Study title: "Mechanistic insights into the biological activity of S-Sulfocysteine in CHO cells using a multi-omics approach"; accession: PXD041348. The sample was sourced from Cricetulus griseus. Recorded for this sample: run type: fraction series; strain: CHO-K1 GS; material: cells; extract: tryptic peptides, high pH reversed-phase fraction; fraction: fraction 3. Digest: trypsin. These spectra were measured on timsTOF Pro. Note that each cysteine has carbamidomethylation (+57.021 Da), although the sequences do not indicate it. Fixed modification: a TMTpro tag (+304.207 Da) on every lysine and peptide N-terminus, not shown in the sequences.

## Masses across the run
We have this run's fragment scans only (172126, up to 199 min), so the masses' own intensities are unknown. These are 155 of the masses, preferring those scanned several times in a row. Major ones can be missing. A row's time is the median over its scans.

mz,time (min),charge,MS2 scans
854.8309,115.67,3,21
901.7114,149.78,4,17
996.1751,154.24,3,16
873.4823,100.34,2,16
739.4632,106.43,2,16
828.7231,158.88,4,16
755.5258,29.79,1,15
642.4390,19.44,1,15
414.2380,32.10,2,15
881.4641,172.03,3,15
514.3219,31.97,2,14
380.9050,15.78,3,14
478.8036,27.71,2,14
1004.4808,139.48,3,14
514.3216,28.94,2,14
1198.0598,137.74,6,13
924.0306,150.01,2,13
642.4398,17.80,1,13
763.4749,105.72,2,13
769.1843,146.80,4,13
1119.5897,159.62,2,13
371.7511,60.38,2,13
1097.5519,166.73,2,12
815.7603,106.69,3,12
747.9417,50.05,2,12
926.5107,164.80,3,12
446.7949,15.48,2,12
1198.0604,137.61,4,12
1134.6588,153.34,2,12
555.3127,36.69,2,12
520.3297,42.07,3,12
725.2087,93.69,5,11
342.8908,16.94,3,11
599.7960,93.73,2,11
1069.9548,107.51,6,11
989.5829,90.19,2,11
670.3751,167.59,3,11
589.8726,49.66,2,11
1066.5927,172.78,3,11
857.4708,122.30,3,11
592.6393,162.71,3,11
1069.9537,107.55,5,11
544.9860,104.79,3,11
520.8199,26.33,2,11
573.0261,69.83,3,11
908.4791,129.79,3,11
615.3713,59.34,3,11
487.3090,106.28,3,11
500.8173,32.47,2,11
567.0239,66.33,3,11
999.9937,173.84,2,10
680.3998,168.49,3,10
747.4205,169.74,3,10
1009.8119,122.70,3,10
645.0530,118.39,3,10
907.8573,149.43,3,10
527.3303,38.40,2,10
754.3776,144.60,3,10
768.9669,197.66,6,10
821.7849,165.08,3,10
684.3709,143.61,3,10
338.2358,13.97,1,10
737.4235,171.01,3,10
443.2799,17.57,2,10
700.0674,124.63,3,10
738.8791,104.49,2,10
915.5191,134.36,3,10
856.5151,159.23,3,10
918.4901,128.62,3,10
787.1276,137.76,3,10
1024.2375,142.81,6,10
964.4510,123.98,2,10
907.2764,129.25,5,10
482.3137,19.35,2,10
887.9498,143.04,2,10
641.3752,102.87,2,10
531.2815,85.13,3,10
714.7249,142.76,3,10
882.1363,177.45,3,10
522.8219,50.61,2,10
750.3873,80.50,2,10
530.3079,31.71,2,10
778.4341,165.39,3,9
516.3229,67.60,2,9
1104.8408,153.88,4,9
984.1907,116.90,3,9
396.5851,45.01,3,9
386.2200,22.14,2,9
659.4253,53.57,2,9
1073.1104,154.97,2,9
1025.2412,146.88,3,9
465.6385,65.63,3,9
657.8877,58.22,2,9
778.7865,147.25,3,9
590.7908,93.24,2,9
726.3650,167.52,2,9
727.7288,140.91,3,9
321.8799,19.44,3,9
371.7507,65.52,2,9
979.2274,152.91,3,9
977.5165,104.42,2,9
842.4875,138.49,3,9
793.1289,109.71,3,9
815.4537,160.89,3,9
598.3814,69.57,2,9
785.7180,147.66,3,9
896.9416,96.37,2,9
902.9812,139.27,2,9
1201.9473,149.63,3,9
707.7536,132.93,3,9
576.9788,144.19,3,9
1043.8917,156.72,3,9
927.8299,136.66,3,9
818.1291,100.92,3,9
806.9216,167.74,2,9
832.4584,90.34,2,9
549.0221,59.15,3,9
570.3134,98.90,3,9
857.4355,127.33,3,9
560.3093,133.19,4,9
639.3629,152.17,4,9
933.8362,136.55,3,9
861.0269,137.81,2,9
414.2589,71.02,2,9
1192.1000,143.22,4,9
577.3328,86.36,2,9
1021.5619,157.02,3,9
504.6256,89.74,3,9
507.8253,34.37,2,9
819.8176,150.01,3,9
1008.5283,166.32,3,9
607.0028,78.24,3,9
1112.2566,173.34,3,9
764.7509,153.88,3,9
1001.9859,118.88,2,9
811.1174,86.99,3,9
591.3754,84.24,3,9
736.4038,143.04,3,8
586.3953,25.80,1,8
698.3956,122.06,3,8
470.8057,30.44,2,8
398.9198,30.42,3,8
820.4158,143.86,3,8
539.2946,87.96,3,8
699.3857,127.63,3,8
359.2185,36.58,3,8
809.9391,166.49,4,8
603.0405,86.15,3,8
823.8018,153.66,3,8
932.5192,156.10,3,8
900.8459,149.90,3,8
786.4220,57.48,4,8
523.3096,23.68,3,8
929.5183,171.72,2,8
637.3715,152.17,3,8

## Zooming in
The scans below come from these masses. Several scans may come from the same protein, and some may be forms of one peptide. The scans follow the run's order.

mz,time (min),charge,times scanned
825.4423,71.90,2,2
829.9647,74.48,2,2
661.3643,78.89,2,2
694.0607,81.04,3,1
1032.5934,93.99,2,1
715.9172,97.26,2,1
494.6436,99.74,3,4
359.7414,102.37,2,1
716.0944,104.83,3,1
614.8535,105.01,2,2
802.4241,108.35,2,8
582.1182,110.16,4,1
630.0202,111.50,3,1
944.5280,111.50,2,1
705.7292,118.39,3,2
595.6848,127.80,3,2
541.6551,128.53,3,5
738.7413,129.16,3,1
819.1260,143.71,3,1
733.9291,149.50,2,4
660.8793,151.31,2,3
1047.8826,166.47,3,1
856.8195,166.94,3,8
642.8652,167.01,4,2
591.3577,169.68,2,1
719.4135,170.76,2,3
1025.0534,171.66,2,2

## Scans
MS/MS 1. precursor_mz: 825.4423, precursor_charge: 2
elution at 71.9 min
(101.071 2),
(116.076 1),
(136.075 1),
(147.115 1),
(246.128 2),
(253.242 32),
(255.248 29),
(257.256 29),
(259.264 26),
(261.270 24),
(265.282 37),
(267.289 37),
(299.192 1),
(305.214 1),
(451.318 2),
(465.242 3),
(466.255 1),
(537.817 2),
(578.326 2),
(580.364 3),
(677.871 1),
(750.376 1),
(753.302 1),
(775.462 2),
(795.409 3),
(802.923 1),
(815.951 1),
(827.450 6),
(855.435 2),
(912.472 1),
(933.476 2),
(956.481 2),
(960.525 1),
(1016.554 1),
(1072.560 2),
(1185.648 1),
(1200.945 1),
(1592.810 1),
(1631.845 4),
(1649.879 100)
Call: CINYTNEK (prob. 0.85) or something else (prob. 0.15)
From: Myosin-9 (Myh9, A0A3L7I2J9)
Peak labels:
136.075,immonium Y
305.214,cleaved tag
451.318,y1
465.242,b1
578.326,b2
580.364,y2
855.435,b4
956.481,b5
1072.560,y6
1185.648,y7
1649.879,prec

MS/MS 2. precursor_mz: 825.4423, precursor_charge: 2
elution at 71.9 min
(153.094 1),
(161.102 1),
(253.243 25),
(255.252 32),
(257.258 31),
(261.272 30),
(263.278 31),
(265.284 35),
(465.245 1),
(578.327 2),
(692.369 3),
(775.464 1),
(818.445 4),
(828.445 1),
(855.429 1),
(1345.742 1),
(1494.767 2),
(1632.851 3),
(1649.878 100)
Same precursor as scan 1 and at about the same time. The peaks in common include scan 1's b1, b2 and b4.
Call: CINYTNEK (prob. 0.65) or something else (prob. 0.35)
From: Myosin-9 (Myh9, A0A3L7I2J9), if the peptide is right
Peak labels:
465.245,b1
578.327,b2
692.369,b3
855.429,b4
1649.878,prec

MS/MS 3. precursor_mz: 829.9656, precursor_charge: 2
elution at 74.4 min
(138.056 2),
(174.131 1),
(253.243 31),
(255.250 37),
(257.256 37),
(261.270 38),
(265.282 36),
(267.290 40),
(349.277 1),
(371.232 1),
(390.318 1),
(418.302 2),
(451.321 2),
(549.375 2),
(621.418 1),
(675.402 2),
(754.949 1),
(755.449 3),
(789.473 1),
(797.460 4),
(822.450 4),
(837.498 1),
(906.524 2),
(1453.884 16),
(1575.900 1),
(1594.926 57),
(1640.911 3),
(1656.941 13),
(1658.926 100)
Call: LQEM(+15.99)ESAVK (prob. 0.90)
From: Myosin-9 (Myh9, A0A3L7I2J9)
Peak labels:
418.302,b1
451.321,y1
621.418,y3
675.402,b3
822.450,b4
837.498,y5
1658.926,prec

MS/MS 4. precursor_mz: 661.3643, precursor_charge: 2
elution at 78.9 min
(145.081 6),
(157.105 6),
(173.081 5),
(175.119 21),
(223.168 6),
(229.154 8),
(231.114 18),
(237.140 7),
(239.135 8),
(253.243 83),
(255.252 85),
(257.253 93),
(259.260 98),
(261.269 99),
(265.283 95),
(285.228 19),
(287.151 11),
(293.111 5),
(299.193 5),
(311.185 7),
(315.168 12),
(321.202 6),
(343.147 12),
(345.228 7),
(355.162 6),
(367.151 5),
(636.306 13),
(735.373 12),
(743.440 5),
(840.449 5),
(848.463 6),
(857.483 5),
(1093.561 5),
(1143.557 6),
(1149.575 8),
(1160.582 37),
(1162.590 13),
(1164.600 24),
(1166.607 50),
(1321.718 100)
Call: CNGVLEGIR (prob. 0.90)
From: Myosin-9 (Myh9, A0A3L7I2J9)
Peak labels:
175.119,y1
345.228,y3
636.306,b3
735.373,b4
743.440,y7
840.449,y8-NH3
848.463,b5
857.483,y8
1321.718,prec

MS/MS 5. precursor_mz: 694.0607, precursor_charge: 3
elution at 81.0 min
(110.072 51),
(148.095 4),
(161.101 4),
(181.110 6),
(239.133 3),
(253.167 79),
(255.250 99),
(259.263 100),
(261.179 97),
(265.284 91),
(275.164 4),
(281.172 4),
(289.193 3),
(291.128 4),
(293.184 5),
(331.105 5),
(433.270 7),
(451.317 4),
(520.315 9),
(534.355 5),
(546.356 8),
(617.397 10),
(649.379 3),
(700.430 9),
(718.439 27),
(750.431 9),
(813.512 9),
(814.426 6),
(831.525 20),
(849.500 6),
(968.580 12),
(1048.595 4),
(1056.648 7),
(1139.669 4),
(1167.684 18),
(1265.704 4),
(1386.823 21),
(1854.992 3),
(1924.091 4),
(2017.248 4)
Call: QIATLHAQVTDM(+15.99)K (prob. 0.99)
From: Myosin-9 (Myh9, A0A3L7I2J9)
Peak labels:
110.072,immonium H
433.270,b1
451.317,y1
520.315,b7++
534.355,y2-CH4SO
546.356,b2
617.397,b3
649.379,y3-CH4SO
700.430,b4-H2O
718.439,b4
750.431,y4-CH4SO
813.512,b5-H2O
814.426,y4
831.525,b5
849.500,y5-CH4SO
968.580,b6
1048.595,y7-CH4SO
1167.684,b8

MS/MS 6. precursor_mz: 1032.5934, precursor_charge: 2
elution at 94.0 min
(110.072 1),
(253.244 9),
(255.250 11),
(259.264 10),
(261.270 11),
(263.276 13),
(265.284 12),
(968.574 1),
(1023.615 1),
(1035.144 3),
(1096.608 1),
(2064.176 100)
Call: QIATLHAQVTDMK (prob. 0.60) or something else (prob. 0.40)
From: Myosin-9 (Myh9, A0A3L7I2J9), if the peptide is right
Peak labels:
110.072,immonium H
968.574,b6
1096.608,y7
2064.176,prec

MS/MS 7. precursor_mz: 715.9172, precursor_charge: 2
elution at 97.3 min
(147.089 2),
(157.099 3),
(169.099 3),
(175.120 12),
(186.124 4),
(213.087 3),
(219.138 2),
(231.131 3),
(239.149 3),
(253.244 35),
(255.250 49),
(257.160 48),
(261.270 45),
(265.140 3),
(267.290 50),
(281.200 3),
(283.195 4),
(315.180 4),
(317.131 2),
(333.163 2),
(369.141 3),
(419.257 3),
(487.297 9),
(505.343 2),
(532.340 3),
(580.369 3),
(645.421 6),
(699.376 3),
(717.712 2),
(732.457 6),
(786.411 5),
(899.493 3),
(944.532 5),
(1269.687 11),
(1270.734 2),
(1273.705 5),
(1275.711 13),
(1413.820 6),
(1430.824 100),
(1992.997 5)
Call: NLLSPDNVVR (prob. 0.99)
From: Importin-5 (A0A8C2LJ38)
Peak labels:
175.120,y1
257.160,y2-NH3
419.257,b1
487.297,y4
532.340,b2
645.421,b3
699.376,y6
732.457,b4
786.411,y7
899.493,y8
944.532,b6
1430.824,prec

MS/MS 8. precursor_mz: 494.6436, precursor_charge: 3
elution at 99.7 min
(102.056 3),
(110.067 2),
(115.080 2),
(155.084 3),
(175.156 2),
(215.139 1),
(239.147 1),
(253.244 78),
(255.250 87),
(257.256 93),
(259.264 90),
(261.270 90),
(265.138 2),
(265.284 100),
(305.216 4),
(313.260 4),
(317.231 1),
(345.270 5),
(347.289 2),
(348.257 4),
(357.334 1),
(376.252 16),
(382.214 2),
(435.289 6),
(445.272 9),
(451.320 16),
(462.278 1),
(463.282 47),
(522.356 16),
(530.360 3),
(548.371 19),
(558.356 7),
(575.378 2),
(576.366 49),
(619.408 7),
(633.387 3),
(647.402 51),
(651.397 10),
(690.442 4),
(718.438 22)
Call: ASIAALEAK (prob. 0.99)
From: Myosin-9 (Myh9, A0A3L7I2J9)
Peak labels:
102.056,immonium E
305.216,cleaved tag
348.257,a1
376.252,b1
435.289,a2
445.272,b2-H2O
451.320,y1
463.282,b2
522.356,y2
548.371,a3
558.356,b3-H2O
576.366,b3
619.408,a4
633.387,y3-H2O
647.402,b4
651.397,y3
690.442,a5
718.438,b5

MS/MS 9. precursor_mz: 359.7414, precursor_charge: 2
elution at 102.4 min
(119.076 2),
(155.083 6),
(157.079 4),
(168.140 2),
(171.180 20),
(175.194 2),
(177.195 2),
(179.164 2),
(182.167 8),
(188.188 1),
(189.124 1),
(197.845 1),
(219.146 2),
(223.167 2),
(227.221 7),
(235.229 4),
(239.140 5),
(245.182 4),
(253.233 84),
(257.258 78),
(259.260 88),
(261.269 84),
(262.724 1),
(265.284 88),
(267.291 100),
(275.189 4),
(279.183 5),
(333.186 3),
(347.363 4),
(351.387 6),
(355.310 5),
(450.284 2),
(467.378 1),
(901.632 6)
Call: unidentified

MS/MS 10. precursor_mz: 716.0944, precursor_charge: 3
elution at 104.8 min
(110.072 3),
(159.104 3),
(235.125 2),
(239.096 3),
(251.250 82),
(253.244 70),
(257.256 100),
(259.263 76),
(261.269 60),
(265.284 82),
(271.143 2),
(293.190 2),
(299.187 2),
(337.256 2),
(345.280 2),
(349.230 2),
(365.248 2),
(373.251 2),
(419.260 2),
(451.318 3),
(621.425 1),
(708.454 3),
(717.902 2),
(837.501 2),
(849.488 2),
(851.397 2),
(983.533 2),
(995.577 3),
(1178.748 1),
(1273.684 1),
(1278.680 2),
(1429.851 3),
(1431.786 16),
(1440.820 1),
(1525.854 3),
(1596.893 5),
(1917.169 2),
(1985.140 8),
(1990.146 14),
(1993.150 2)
Relative to scan 3, this peptide measures about 487.34 Da heavier. Shared peaks include that scan's y1, y3 and y5.
Call: AKLQEMESAVK (prob. 0.90)
From: Myosin-9 (Myh9, A0A3L7I2J9)
Peak labels:
419.260,y5++
451.318,y1
621.425,y3
708.454,y4
837.501,y5
1178.748,b5
1525.854,b8
1596.893,b9

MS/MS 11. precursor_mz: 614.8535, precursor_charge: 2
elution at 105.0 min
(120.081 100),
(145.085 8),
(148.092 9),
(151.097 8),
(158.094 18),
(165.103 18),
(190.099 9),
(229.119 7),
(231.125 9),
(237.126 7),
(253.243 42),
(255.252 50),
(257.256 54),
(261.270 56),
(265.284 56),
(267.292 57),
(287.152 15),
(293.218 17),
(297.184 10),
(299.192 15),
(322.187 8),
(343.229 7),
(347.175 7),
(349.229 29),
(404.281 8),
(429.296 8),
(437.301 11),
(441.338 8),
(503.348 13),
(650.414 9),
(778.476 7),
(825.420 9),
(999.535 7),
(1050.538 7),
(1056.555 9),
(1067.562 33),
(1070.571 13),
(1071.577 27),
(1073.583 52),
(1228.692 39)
Call: VVFQEFR (prob. 0.99)
From: Myosin-9 (Myh9, A0A3L7I2J9)
Peak labels:
120.081,immonium F
158.094,y1-NH3
322.187,y2
404.281,b1
503.348,b2
650.414,b3
778.476,b4
825.420,y6
1228.692,prec

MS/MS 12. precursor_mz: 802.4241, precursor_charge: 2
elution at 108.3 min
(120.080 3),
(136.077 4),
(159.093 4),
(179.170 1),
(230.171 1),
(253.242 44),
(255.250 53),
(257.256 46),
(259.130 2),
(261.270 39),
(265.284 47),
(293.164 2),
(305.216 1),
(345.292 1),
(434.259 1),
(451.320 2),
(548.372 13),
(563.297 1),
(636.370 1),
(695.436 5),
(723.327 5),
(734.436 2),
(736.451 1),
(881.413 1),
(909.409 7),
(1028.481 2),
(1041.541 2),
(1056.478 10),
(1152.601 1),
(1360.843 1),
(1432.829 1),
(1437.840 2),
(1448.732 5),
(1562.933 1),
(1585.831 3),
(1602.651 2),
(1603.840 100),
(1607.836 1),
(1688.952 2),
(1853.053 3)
Call: EECWFPK (prob. 0.80) or something else (prob. 0.20)
From: Myosin-9 (Myh9, A0A3L7I2J9), if the peptide is right
Peak labels:
120.080,immonium F
159.093,immonium W
305.216,cleaved tag
434.259,b1
451.320,y1
548.372,y2
563.297,b2
695.436,y3
723.327,b3
881.413,a4
909.409,b4
1028.481,a5
1041.541,y5
1056.478,b5
1152.601,y6-H2O
1603.840,prec

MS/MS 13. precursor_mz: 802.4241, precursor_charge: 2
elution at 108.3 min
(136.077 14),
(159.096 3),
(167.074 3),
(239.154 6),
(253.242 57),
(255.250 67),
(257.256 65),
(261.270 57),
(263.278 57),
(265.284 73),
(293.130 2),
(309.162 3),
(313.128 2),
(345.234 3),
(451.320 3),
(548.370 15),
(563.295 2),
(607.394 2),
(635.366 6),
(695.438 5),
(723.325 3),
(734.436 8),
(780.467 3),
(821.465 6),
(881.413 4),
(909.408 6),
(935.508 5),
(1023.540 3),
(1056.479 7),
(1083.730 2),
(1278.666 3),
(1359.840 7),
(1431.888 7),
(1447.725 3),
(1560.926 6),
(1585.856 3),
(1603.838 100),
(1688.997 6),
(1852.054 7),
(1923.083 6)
Call: EECWFPK (prob. 0.60) or something else (prob. 0.40)
From: Myosin-9 (Myh9, A0A3L7I2J9), if the peptide is right
Peak labels:
451.320,y1
548.370,y2
563.295,b2
695.438,y3
723.325,b3
881.413,a4
909.408,b4
1056.479,b5
1603.838,prec

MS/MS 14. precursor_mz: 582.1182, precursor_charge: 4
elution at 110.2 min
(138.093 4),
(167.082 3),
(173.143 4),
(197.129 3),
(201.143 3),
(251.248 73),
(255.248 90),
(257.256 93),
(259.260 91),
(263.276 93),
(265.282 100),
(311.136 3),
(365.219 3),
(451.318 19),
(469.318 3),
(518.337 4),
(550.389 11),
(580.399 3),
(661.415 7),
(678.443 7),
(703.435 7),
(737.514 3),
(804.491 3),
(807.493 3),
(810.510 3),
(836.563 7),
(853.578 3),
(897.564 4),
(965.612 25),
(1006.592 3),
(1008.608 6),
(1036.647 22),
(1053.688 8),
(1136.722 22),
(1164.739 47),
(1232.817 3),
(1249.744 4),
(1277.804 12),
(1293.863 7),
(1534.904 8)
Call: KVEAQLQELQVK (prob. 0.90)
From: Myosin-9 (Myh9, A0A3L7I2J9)
Peak labels:
451.318,y1
550.389,y2
661.415,y3-NH3
678.443,y3
703.435,b7++
737.514,b1
965.612,b3
1277.804,b6
1534.904,b8

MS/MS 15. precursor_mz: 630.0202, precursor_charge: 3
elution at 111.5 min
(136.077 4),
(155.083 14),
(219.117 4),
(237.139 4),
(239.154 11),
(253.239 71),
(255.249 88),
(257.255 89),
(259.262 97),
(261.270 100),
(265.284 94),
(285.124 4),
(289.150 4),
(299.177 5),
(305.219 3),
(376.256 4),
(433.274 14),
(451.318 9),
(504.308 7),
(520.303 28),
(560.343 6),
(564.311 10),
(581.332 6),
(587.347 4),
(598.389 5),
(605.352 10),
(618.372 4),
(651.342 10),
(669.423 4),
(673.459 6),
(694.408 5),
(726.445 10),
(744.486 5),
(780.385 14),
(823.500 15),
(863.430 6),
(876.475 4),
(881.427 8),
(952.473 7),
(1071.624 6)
Call: AGMSETALPGAFK (prob. 0.99)
From: Myosin-9 (Myh9, A0A3L7I2J9)
Peak labels:
376.256,b1
433.274,b2
451.318,y1
504.308,y7++
564.311,b3
598.389,y2
651.342,b4
669.423,y3
726.445,y4
780.385,b5
823.500,y5
863.430,b6-H2O
881.427,b6
952.473,b7

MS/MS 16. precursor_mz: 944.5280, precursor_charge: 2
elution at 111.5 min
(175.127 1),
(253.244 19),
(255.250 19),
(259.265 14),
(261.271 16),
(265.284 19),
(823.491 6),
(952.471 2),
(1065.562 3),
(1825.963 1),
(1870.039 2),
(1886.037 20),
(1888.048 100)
Call: AGMSETALPGAFK (prob. 0.60) or something else (prob. 0.40)
From: Myosin-9 (Myh9, A0A3L7I2J9), if the peptide is right
Peak labels:
823.491,y5
952.471,b7
1065.562,b8
1888.048,prec

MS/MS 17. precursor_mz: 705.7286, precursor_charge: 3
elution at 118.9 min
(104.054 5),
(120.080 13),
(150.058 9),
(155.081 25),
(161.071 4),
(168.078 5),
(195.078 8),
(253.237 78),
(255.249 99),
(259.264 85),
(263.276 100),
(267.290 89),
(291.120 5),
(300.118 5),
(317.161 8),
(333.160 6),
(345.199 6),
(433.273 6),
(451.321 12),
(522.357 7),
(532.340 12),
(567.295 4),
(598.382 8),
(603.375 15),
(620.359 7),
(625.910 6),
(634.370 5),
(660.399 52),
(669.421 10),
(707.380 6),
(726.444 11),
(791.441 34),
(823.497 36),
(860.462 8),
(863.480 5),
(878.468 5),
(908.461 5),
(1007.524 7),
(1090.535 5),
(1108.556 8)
Relative to scan 15, the neutral mass is about 227.13 Da heavier. Recurring here: scan 15's y1, y2, y3, y4 and y5. Moved by the same mass: scan 15's b1 to 603.375 (b3 here), b2 to 660.399 (b4 here), b3 to 791.441 (b5 here), b4 to 878.468 (b6 here), b5 to 1007.524 (b7 here).
Call: QVAGMSETALPGAFK (prob. 0.99)
From: Myosin-9 (Myh9, A0A3L7I2J9)
Peak labels:
104.054,immonium M
120.080,immonium F
433.273,b1
451.321,y1
532.340,b2
598.382,y2
603.375,b3
660.399,b4
669.421,y3
726.444,y4
791.441,b5
823.497,y5
860.462,b6-H2O
878.468,b6
1007.524,b7
1090.535,b8-H2O
1108.556,b8

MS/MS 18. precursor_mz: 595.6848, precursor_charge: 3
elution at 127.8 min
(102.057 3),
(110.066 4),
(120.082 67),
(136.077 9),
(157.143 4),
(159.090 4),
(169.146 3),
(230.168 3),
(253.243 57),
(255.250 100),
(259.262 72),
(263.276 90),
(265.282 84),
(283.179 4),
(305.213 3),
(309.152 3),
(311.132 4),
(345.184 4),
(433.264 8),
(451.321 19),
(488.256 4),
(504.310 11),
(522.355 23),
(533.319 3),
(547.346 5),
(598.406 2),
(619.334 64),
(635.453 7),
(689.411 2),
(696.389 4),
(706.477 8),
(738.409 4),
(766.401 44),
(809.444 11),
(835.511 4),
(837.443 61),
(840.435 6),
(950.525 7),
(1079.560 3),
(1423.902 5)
Call: QADFAIEALAK (prob. 0.70) or QADFALEALAK (prob. 0.25)
These differ only by I and L, which have the same mass.
From: Myosin-9 (Myh9, A0A3L7I2J9)
Peak labels (first sequence):
120.082,immonium F
305.213,cleaved tag
451.321,y1
504.310,b2
522.355,y2
619.334,b3
635.453,y3
706.477,y4
738.409,a4
766.401,b4
809.444,a5
835.511,y5
837.443,b5
950.525,b6
1079.560,b7

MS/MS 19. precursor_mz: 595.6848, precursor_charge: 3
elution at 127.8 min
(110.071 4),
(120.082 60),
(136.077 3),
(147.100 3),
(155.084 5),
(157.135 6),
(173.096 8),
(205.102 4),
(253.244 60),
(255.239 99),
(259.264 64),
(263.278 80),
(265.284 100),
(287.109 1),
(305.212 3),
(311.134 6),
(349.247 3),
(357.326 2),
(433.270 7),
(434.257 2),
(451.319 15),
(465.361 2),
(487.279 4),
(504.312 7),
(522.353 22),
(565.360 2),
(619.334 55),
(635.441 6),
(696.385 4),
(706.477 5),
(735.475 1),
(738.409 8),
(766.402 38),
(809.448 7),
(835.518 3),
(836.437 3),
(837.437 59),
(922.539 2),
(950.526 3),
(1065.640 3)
Call: QADFAIEALAK (prob. 0.70) or QADFALEALAK (prob. 0.25)
These differ only by I and L, which have the same mass.
From: Myosin-9 (Myh9, A0A3L7I2J9)
Peak labels (first sequence):
120.082,immonium F
305.212,cleaved tag
433.270,b1
451.319,y1
487.279,b2-NH3
504.312,b2
522.353,y2
619.334,b3
635.441,y3
706.477,y4
738.409,a4
766.402,b4
809.448,a5
835.518,y5
837.437,b5
950.526,b6

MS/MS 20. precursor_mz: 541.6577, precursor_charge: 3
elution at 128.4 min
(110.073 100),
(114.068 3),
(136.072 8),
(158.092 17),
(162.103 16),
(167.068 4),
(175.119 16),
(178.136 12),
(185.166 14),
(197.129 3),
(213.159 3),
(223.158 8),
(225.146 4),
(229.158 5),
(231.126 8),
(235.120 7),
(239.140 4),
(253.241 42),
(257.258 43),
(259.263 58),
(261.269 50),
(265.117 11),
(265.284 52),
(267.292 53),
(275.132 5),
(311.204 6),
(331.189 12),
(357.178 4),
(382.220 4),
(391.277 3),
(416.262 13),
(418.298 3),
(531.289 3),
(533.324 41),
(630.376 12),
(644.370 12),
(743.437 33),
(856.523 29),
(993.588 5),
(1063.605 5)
Call: LDPHLVLDQLR (prob. 0.99)
From: Myosin-9 (Myh9, A0A3L7I2J9)
Peak labels:
110.073,immonium H
158.092,y1-NH3
175.119,y1
357.178,int(LDQ)
416.262,y3
418.298,b1
531.289,y4
533.324,b2
630.376,b3
644.370,y5
743.437,y6
856.523,y7
993.588,y8

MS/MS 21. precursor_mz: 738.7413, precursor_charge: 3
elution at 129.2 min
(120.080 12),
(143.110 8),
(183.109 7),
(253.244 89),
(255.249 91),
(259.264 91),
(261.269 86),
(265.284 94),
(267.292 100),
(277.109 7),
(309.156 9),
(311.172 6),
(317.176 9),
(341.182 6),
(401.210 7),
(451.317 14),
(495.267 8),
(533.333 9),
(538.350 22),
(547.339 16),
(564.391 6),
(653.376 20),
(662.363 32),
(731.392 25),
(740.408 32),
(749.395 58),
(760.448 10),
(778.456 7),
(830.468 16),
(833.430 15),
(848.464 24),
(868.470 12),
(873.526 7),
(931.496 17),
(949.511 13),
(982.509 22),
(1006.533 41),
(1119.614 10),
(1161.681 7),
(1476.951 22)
Call: ELDSVTGLLNQSDSK (prob. 0.99)
From: Myosin-9 (Myh9, A0A3L7I2J9)
Peak labels:
451.317,y1
538.350,y2
547.339,b2
653.376,y3
662.363,b3
731.392,b4-H2O
740.408,y4
749.395,b4
848.464,b5
868.470,y5
931.496,b6-H2O
949.511,b6
982.509,y6
1006.533,b7
1119.614,b8

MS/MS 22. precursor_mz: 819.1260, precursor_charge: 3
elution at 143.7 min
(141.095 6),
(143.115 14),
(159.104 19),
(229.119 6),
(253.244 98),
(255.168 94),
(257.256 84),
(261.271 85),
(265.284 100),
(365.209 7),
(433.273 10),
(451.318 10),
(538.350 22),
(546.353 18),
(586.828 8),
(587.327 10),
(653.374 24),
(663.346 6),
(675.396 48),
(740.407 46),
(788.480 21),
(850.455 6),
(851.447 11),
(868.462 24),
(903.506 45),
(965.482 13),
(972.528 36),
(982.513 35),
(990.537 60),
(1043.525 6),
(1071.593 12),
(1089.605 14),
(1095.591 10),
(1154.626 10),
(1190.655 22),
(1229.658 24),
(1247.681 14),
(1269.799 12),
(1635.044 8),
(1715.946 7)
Against scan 21, this peptide measures about 241.15 Da heavier. Recurring here: scan 21's y1, y2, y3, y4, y5 and y6. Shifted by that mass: that scan's b2 to 788.480 (b4 here), b3 to 903.506 (b5 here), b4 to 990.537 (b6 here), b5 to 1089.605 (b7 here), b6 to 1190.655 (b8 here).
Call: QLELDSVTGLLNQSDSK (prob. 0.99)
From: Myosin-9 (Myh9, A0A3L7I2J9)
Peak labels:
229.119,int(LD)
433.273,b1
451.318,y1
538.350,y2
546.353,b2
653.374,y3
675.396,b3
740.407,y4
788.480,b4
850.455,y5-H2O
851.447,y5-NH3
868.462,y5
903.506,b5
965.482,y6-NH3
972.528,b6-H2O
982.513,y6
990.537,b6
1071.593,b7-H2O
1089.605,b7
1095.591,y7
1190.655,b8
1229.658,b9-H2O
1247.681,b9
1715.946,b13

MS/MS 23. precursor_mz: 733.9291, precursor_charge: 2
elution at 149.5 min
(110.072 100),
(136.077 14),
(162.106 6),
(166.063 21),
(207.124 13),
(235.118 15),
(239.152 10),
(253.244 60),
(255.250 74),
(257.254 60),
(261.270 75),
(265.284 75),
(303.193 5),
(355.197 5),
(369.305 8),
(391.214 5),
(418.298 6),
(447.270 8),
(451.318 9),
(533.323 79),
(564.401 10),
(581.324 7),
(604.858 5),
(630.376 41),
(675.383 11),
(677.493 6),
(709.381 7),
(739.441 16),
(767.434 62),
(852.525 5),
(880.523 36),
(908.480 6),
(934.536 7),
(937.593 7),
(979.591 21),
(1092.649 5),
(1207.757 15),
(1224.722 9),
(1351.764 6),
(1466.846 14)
Compared with scan 20, this peptide measures about 156.11 Da lighter. Shared peaks include that scan's b1, b2 and b3.
Call: LDPHLVLDQL (prob. 0.98)
From: Myosin-9 (Myh9, A0A3L7I2J9)
Peak labels:
110.072,immonium H
418.298,b1
447.270,int(PHLV)
533.323,b2
630.376,b3
675.383,int(PHLVLD)
739.441,a4
767.434,b4
852.525,a5
880.523,b5
934.536,y8
979.591,b6
1466.846,prec

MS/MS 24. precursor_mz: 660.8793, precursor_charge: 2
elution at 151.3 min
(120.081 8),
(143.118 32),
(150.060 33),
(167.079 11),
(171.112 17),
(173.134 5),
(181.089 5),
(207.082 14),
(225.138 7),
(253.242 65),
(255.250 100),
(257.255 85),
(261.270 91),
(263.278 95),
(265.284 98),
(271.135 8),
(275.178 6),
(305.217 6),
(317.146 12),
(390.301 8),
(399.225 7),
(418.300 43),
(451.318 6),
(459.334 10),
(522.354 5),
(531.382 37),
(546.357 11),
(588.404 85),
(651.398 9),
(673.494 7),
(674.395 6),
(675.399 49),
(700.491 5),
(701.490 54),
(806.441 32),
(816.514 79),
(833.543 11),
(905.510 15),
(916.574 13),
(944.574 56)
Call: IIGLDQVAGM (prob. 0.99)
From: Myosin-9 (Myh9, A0A3L7I2J9)
Peak labels:
150.060,y1
207.082,y2
305.217,cleaved tag
390.301,a1
399.225,int(IGLD)
418.300,b1
531.382,b2
588.404,b3
673.494,a4
701.490,b4
816.514,b5
916.574,a6
944.574,b6

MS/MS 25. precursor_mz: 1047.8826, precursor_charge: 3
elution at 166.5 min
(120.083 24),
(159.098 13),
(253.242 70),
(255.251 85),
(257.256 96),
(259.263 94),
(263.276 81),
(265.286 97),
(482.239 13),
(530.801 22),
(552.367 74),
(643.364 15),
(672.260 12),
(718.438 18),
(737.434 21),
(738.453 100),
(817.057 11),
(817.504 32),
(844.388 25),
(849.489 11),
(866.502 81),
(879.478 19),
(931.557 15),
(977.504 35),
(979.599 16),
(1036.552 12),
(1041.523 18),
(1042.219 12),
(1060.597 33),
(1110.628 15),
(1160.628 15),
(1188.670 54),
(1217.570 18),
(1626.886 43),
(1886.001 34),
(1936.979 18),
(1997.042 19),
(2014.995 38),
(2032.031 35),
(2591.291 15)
Call: QLATVNEQPLGNGFEEMIQWTK (prob. 0.99)
From: Small ribosomal subunit protein mS31 (Mrps31, A0A061IIF5)
Peak labels:
120.083,immonium F
552.367,y2
718.438,b4
738.453,y3
817.504,b5
849.489,y4-NH3
866.502,y4
931.557,b6
977.504,y14++
979.599,y5
1041.523,y15++
1042.219,prec-NH3+++
1060.597,b7
1110.628,y6
1188.670,b8
1626.886,b13
1936.979,y14-NH3
2014.995,b16-NH3
2032.031,b16

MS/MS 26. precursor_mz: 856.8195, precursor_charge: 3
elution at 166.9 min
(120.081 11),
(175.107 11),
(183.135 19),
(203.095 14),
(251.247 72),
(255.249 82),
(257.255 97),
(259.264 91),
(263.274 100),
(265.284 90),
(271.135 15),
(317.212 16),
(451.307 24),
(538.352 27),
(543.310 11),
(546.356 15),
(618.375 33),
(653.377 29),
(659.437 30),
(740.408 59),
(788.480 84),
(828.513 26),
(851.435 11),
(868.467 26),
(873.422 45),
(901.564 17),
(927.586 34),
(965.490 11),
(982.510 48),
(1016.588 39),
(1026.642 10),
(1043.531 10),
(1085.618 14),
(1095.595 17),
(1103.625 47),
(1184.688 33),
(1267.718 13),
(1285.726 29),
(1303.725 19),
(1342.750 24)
Relative to scan 22, this peptide measures about 113.08 Da heavier. Recurring here: that scan's y2, y3, y4, y5, y6 and y7. Moved by the same mass: scan 22's b1 to 546.356 (b2 here), b2 to 659.437 (b3 here), b3 to 788.480 (b4 here), b4 to 901.564 (b5 here), b5 to 1016.588 (b6 here).
Call: LQLELDSVTGLLNQSDSK (prob. 0.99)
From: Myosin-9 (Myh9, A0A3L7I2J9)
Peak labels:
538.352,y2
546.356,b2
653.377,y3
659.437,b3
740.408,y4
788.480,b4
851.435,y5-NH3
868.467,y5
901.564,b5
965.490,y6-NH3
982.510,y6
1016.588,b6
1085.618,b7-H2O
1095.595,y7
1103.625,b7
1184.688,b8-H2O
1285.726,b9-H2O
1342.750,b10-H2O

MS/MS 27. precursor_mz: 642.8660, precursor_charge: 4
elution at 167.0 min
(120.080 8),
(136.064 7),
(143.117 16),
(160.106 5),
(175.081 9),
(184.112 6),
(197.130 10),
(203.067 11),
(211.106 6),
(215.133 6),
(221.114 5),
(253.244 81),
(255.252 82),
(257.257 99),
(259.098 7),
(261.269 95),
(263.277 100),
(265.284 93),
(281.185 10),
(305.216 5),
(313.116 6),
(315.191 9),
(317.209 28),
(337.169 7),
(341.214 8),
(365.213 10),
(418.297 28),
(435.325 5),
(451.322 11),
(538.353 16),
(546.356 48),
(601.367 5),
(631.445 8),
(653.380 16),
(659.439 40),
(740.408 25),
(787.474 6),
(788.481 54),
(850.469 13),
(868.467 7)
The same neutral mass as scan 26, in a different charge state and at about the same time. The peaks in common include scan 26's b2, b3, b4, y2, y3, y4 and y5.
Call: LQLELDSVTGLLNQSDSK (prob. 0.99)
From: Myosin-9 (Myh9, A0A3L7I2J9)
Peak labels:
305.216,cleaved tag
418.297,b1
451.322,y1
538.353,y2
546.356,b2
631.445,a3
653.380,y3
659.439,b3
740.408,y4
788.481,b4
868.467,y5

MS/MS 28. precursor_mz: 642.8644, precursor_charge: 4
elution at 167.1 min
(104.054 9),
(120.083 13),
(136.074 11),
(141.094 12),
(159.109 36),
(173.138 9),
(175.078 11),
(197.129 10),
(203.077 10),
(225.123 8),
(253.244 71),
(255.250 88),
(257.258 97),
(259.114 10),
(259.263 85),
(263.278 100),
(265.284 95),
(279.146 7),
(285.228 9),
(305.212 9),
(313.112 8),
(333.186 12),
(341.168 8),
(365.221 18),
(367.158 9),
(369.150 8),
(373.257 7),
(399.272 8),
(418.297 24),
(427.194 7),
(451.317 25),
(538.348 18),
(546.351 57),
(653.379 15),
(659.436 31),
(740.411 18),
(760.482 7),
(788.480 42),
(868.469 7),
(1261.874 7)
Same precursor as scan 27 and at about the same time. Recurring here: that scan's b2, b3, b4, y1, y2, y3, y4 and y5.
Call: LQLELDSVTGLLNQSDSK (prob. 0.99)
From: Myosin-9 (Myh9, A0A3L7I2J9)
Peak labels:
305.212,cleaved tag
418.297,b1
451.317,y1
538.348,y2
546.351,b2
653.379,y3
659.436,b3
740.411,y4
760.482,a4
788.480,b4
868.469,y5

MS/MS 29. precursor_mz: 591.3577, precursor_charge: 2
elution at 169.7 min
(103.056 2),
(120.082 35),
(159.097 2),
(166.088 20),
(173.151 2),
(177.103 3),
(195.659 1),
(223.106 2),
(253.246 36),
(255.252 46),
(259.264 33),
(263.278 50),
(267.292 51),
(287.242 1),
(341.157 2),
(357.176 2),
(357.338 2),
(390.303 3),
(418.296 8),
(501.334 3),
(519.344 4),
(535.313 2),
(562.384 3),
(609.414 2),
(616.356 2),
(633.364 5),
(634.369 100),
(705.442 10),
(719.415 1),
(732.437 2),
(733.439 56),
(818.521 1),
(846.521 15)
Call: ITDVIIGF (prob. 0.99)
From: Myosin-9 (Myh9, A0A3L7I2J9)
Peak labels:
120.082,immonium F
166.088,y1
223.106,y2
390.303,a1
418.296,b1
501.334,b2-H2O
519.344,b2
616.356,b3-H2O
634.369,b3
705.442,a4
733.439,b4
818.521,a5
846.521,b5

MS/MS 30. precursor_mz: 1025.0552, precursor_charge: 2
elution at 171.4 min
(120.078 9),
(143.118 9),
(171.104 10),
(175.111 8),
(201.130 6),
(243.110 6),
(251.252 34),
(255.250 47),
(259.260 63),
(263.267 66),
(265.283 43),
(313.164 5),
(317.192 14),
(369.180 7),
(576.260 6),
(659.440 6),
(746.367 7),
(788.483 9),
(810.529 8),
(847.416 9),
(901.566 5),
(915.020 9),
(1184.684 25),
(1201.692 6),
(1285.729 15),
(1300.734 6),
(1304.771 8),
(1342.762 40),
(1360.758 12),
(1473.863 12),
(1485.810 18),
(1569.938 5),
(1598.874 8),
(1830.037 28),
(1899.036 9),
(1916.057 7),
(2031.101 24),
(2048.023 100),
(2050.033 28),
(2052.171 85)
Against scan 26, this peptide measures about 519.34 Da lighter. Recurring here: scan 26's b3, b4 and b5. Shifted by that mass: scan 26's y7 to 576.260 (y5 here).
Call: LQLELDSVTGLLNQSD (prob. 0.99)
From: Myosin-9 (Myh9, A0A3L7I2J9)
Peak labels:
576.260,y5
659.440,b3
746.367,y7
788.483,b4
847.416,y8
901.566,b5
1184.684,b8-H2O
1285.729,b9-H2O
1342.762,b10-H2O
1360.758,b10
1473.863,b11
1899.036,b15-NH3
1916.057,b15

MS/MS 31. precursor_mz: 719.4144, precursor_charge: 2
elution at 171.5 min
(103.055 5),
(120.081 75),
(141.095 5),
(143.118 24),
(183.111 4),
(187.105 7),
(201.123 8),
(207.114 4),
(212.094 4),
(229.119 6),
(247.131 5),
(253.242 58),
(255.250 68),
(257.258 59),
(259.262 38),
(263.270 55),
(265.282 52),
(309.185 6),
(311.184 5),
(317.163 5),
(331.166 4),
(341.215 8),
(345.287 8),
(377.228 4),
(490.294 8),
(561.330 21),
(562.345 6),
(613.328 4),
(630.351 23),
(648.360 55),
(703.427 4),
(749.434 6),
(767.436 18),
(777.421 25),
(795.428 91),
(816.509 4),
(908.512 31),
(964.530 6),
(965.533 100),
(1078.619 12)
Call: QGASFIGILDI (prob. 0.70) or QGASFLGILDI (prob. 0.25)
These differ only by I and L, which have the same mass.
From: Myosin-9 (Myh9, A0A3L7I2J9)
Peak labels (first sequence):
120.081,immonium F
229.119,y2-H2O
247.131,y2
490.294,b2
561.330,b3
630.351,b4-H2O
648.360,b4
767.436,a5
777.421,b5-H2O
795.428,b5
908.512,b6
965.533,b7
1078.619,b8

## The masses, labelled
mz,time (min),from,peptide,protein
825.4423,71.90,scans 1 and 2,CINYTNEK,Myh9
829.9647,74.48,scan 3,LQEM(+15.99)ESAVK,Myh9
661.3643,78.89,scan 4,CNGVLEGIR,Myh9
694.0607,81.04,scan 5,QIATLHAQVTDM(+15.99)K,Myh9
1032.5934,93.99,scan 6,QIATLHAQVTDMK (uncertain),"Myh9, if the peptide is right"
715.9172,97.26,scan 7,NLLSPDNVVR,Importin-5 (A0A8C2LJ38)
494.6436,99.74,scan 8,ASIAALEAK,Myh9
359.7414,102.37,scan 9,not assigned,-
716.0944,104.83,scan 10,AKLQEMESAVK,Myh9
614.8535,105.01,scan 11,VVFQEFR,Myh9
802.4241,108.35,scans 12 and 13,EECWFPK (uncertain),"Myh9, if the peptide is right"
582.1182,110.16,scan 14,KVEAQLQELQVK,Myh9
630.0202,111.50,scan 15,AGMSETALPGAFK,Myh9
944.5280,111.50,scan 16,AGMSETALPGAFK (uncertain),"Myh9, if the peptide is right"
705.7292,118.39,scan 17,QVAGMSETALPGAFK,Myh9
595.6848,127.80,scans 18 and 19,QADFAIEALAK (I or L uncertain),Myh9
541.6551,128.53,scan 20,LDPHLVLDQLR,Myh9
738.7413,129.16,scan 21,ELDSVTGLLNQSDSK,Myh9
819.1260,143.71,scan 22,QLELDSVTGLLNQSDSK,Myh9
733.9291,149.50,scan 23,LDPHLVLDQL,Myh9
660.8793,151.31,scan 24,IIGLDQVAGM,Myh9
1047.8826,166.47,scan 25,QLATVNEQPLGNGFEEMIQWTK,Mrps31
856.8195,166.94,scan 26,LQLELDSVTGLLNQSDSK,Myh9
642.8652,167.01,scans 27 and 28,LQLELDSVTGLLNQSDSK,Myh9
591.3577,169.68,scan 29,ITDVIIGF,Myh9
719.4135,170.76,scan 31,QGASFIGILDI (I or L uncertain),Myh9
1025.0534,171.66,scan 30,LQLELDSVTGLLNQSD,Myh9

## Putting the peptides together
- Scans 1, 3, 4, 5, 8, 10, 11, 14, 15, 17, 18, 19, 20, 21, 22, 23, 24, 26, 27, 28, 29, 30 and 31: 20 peptides of Myosin-9 (Myh9, A0A3L7I2J9). These scans cover residues 409-419, 443-453, 468-475, 618-637, 683-702, 712-718, 779-786, 1249-1260, 1278-1295, 1358-1370, 1792-1802 and 1807-1815 of its 1960 residues. Scans 2, 6, 12, 13 and 16 may belong here too.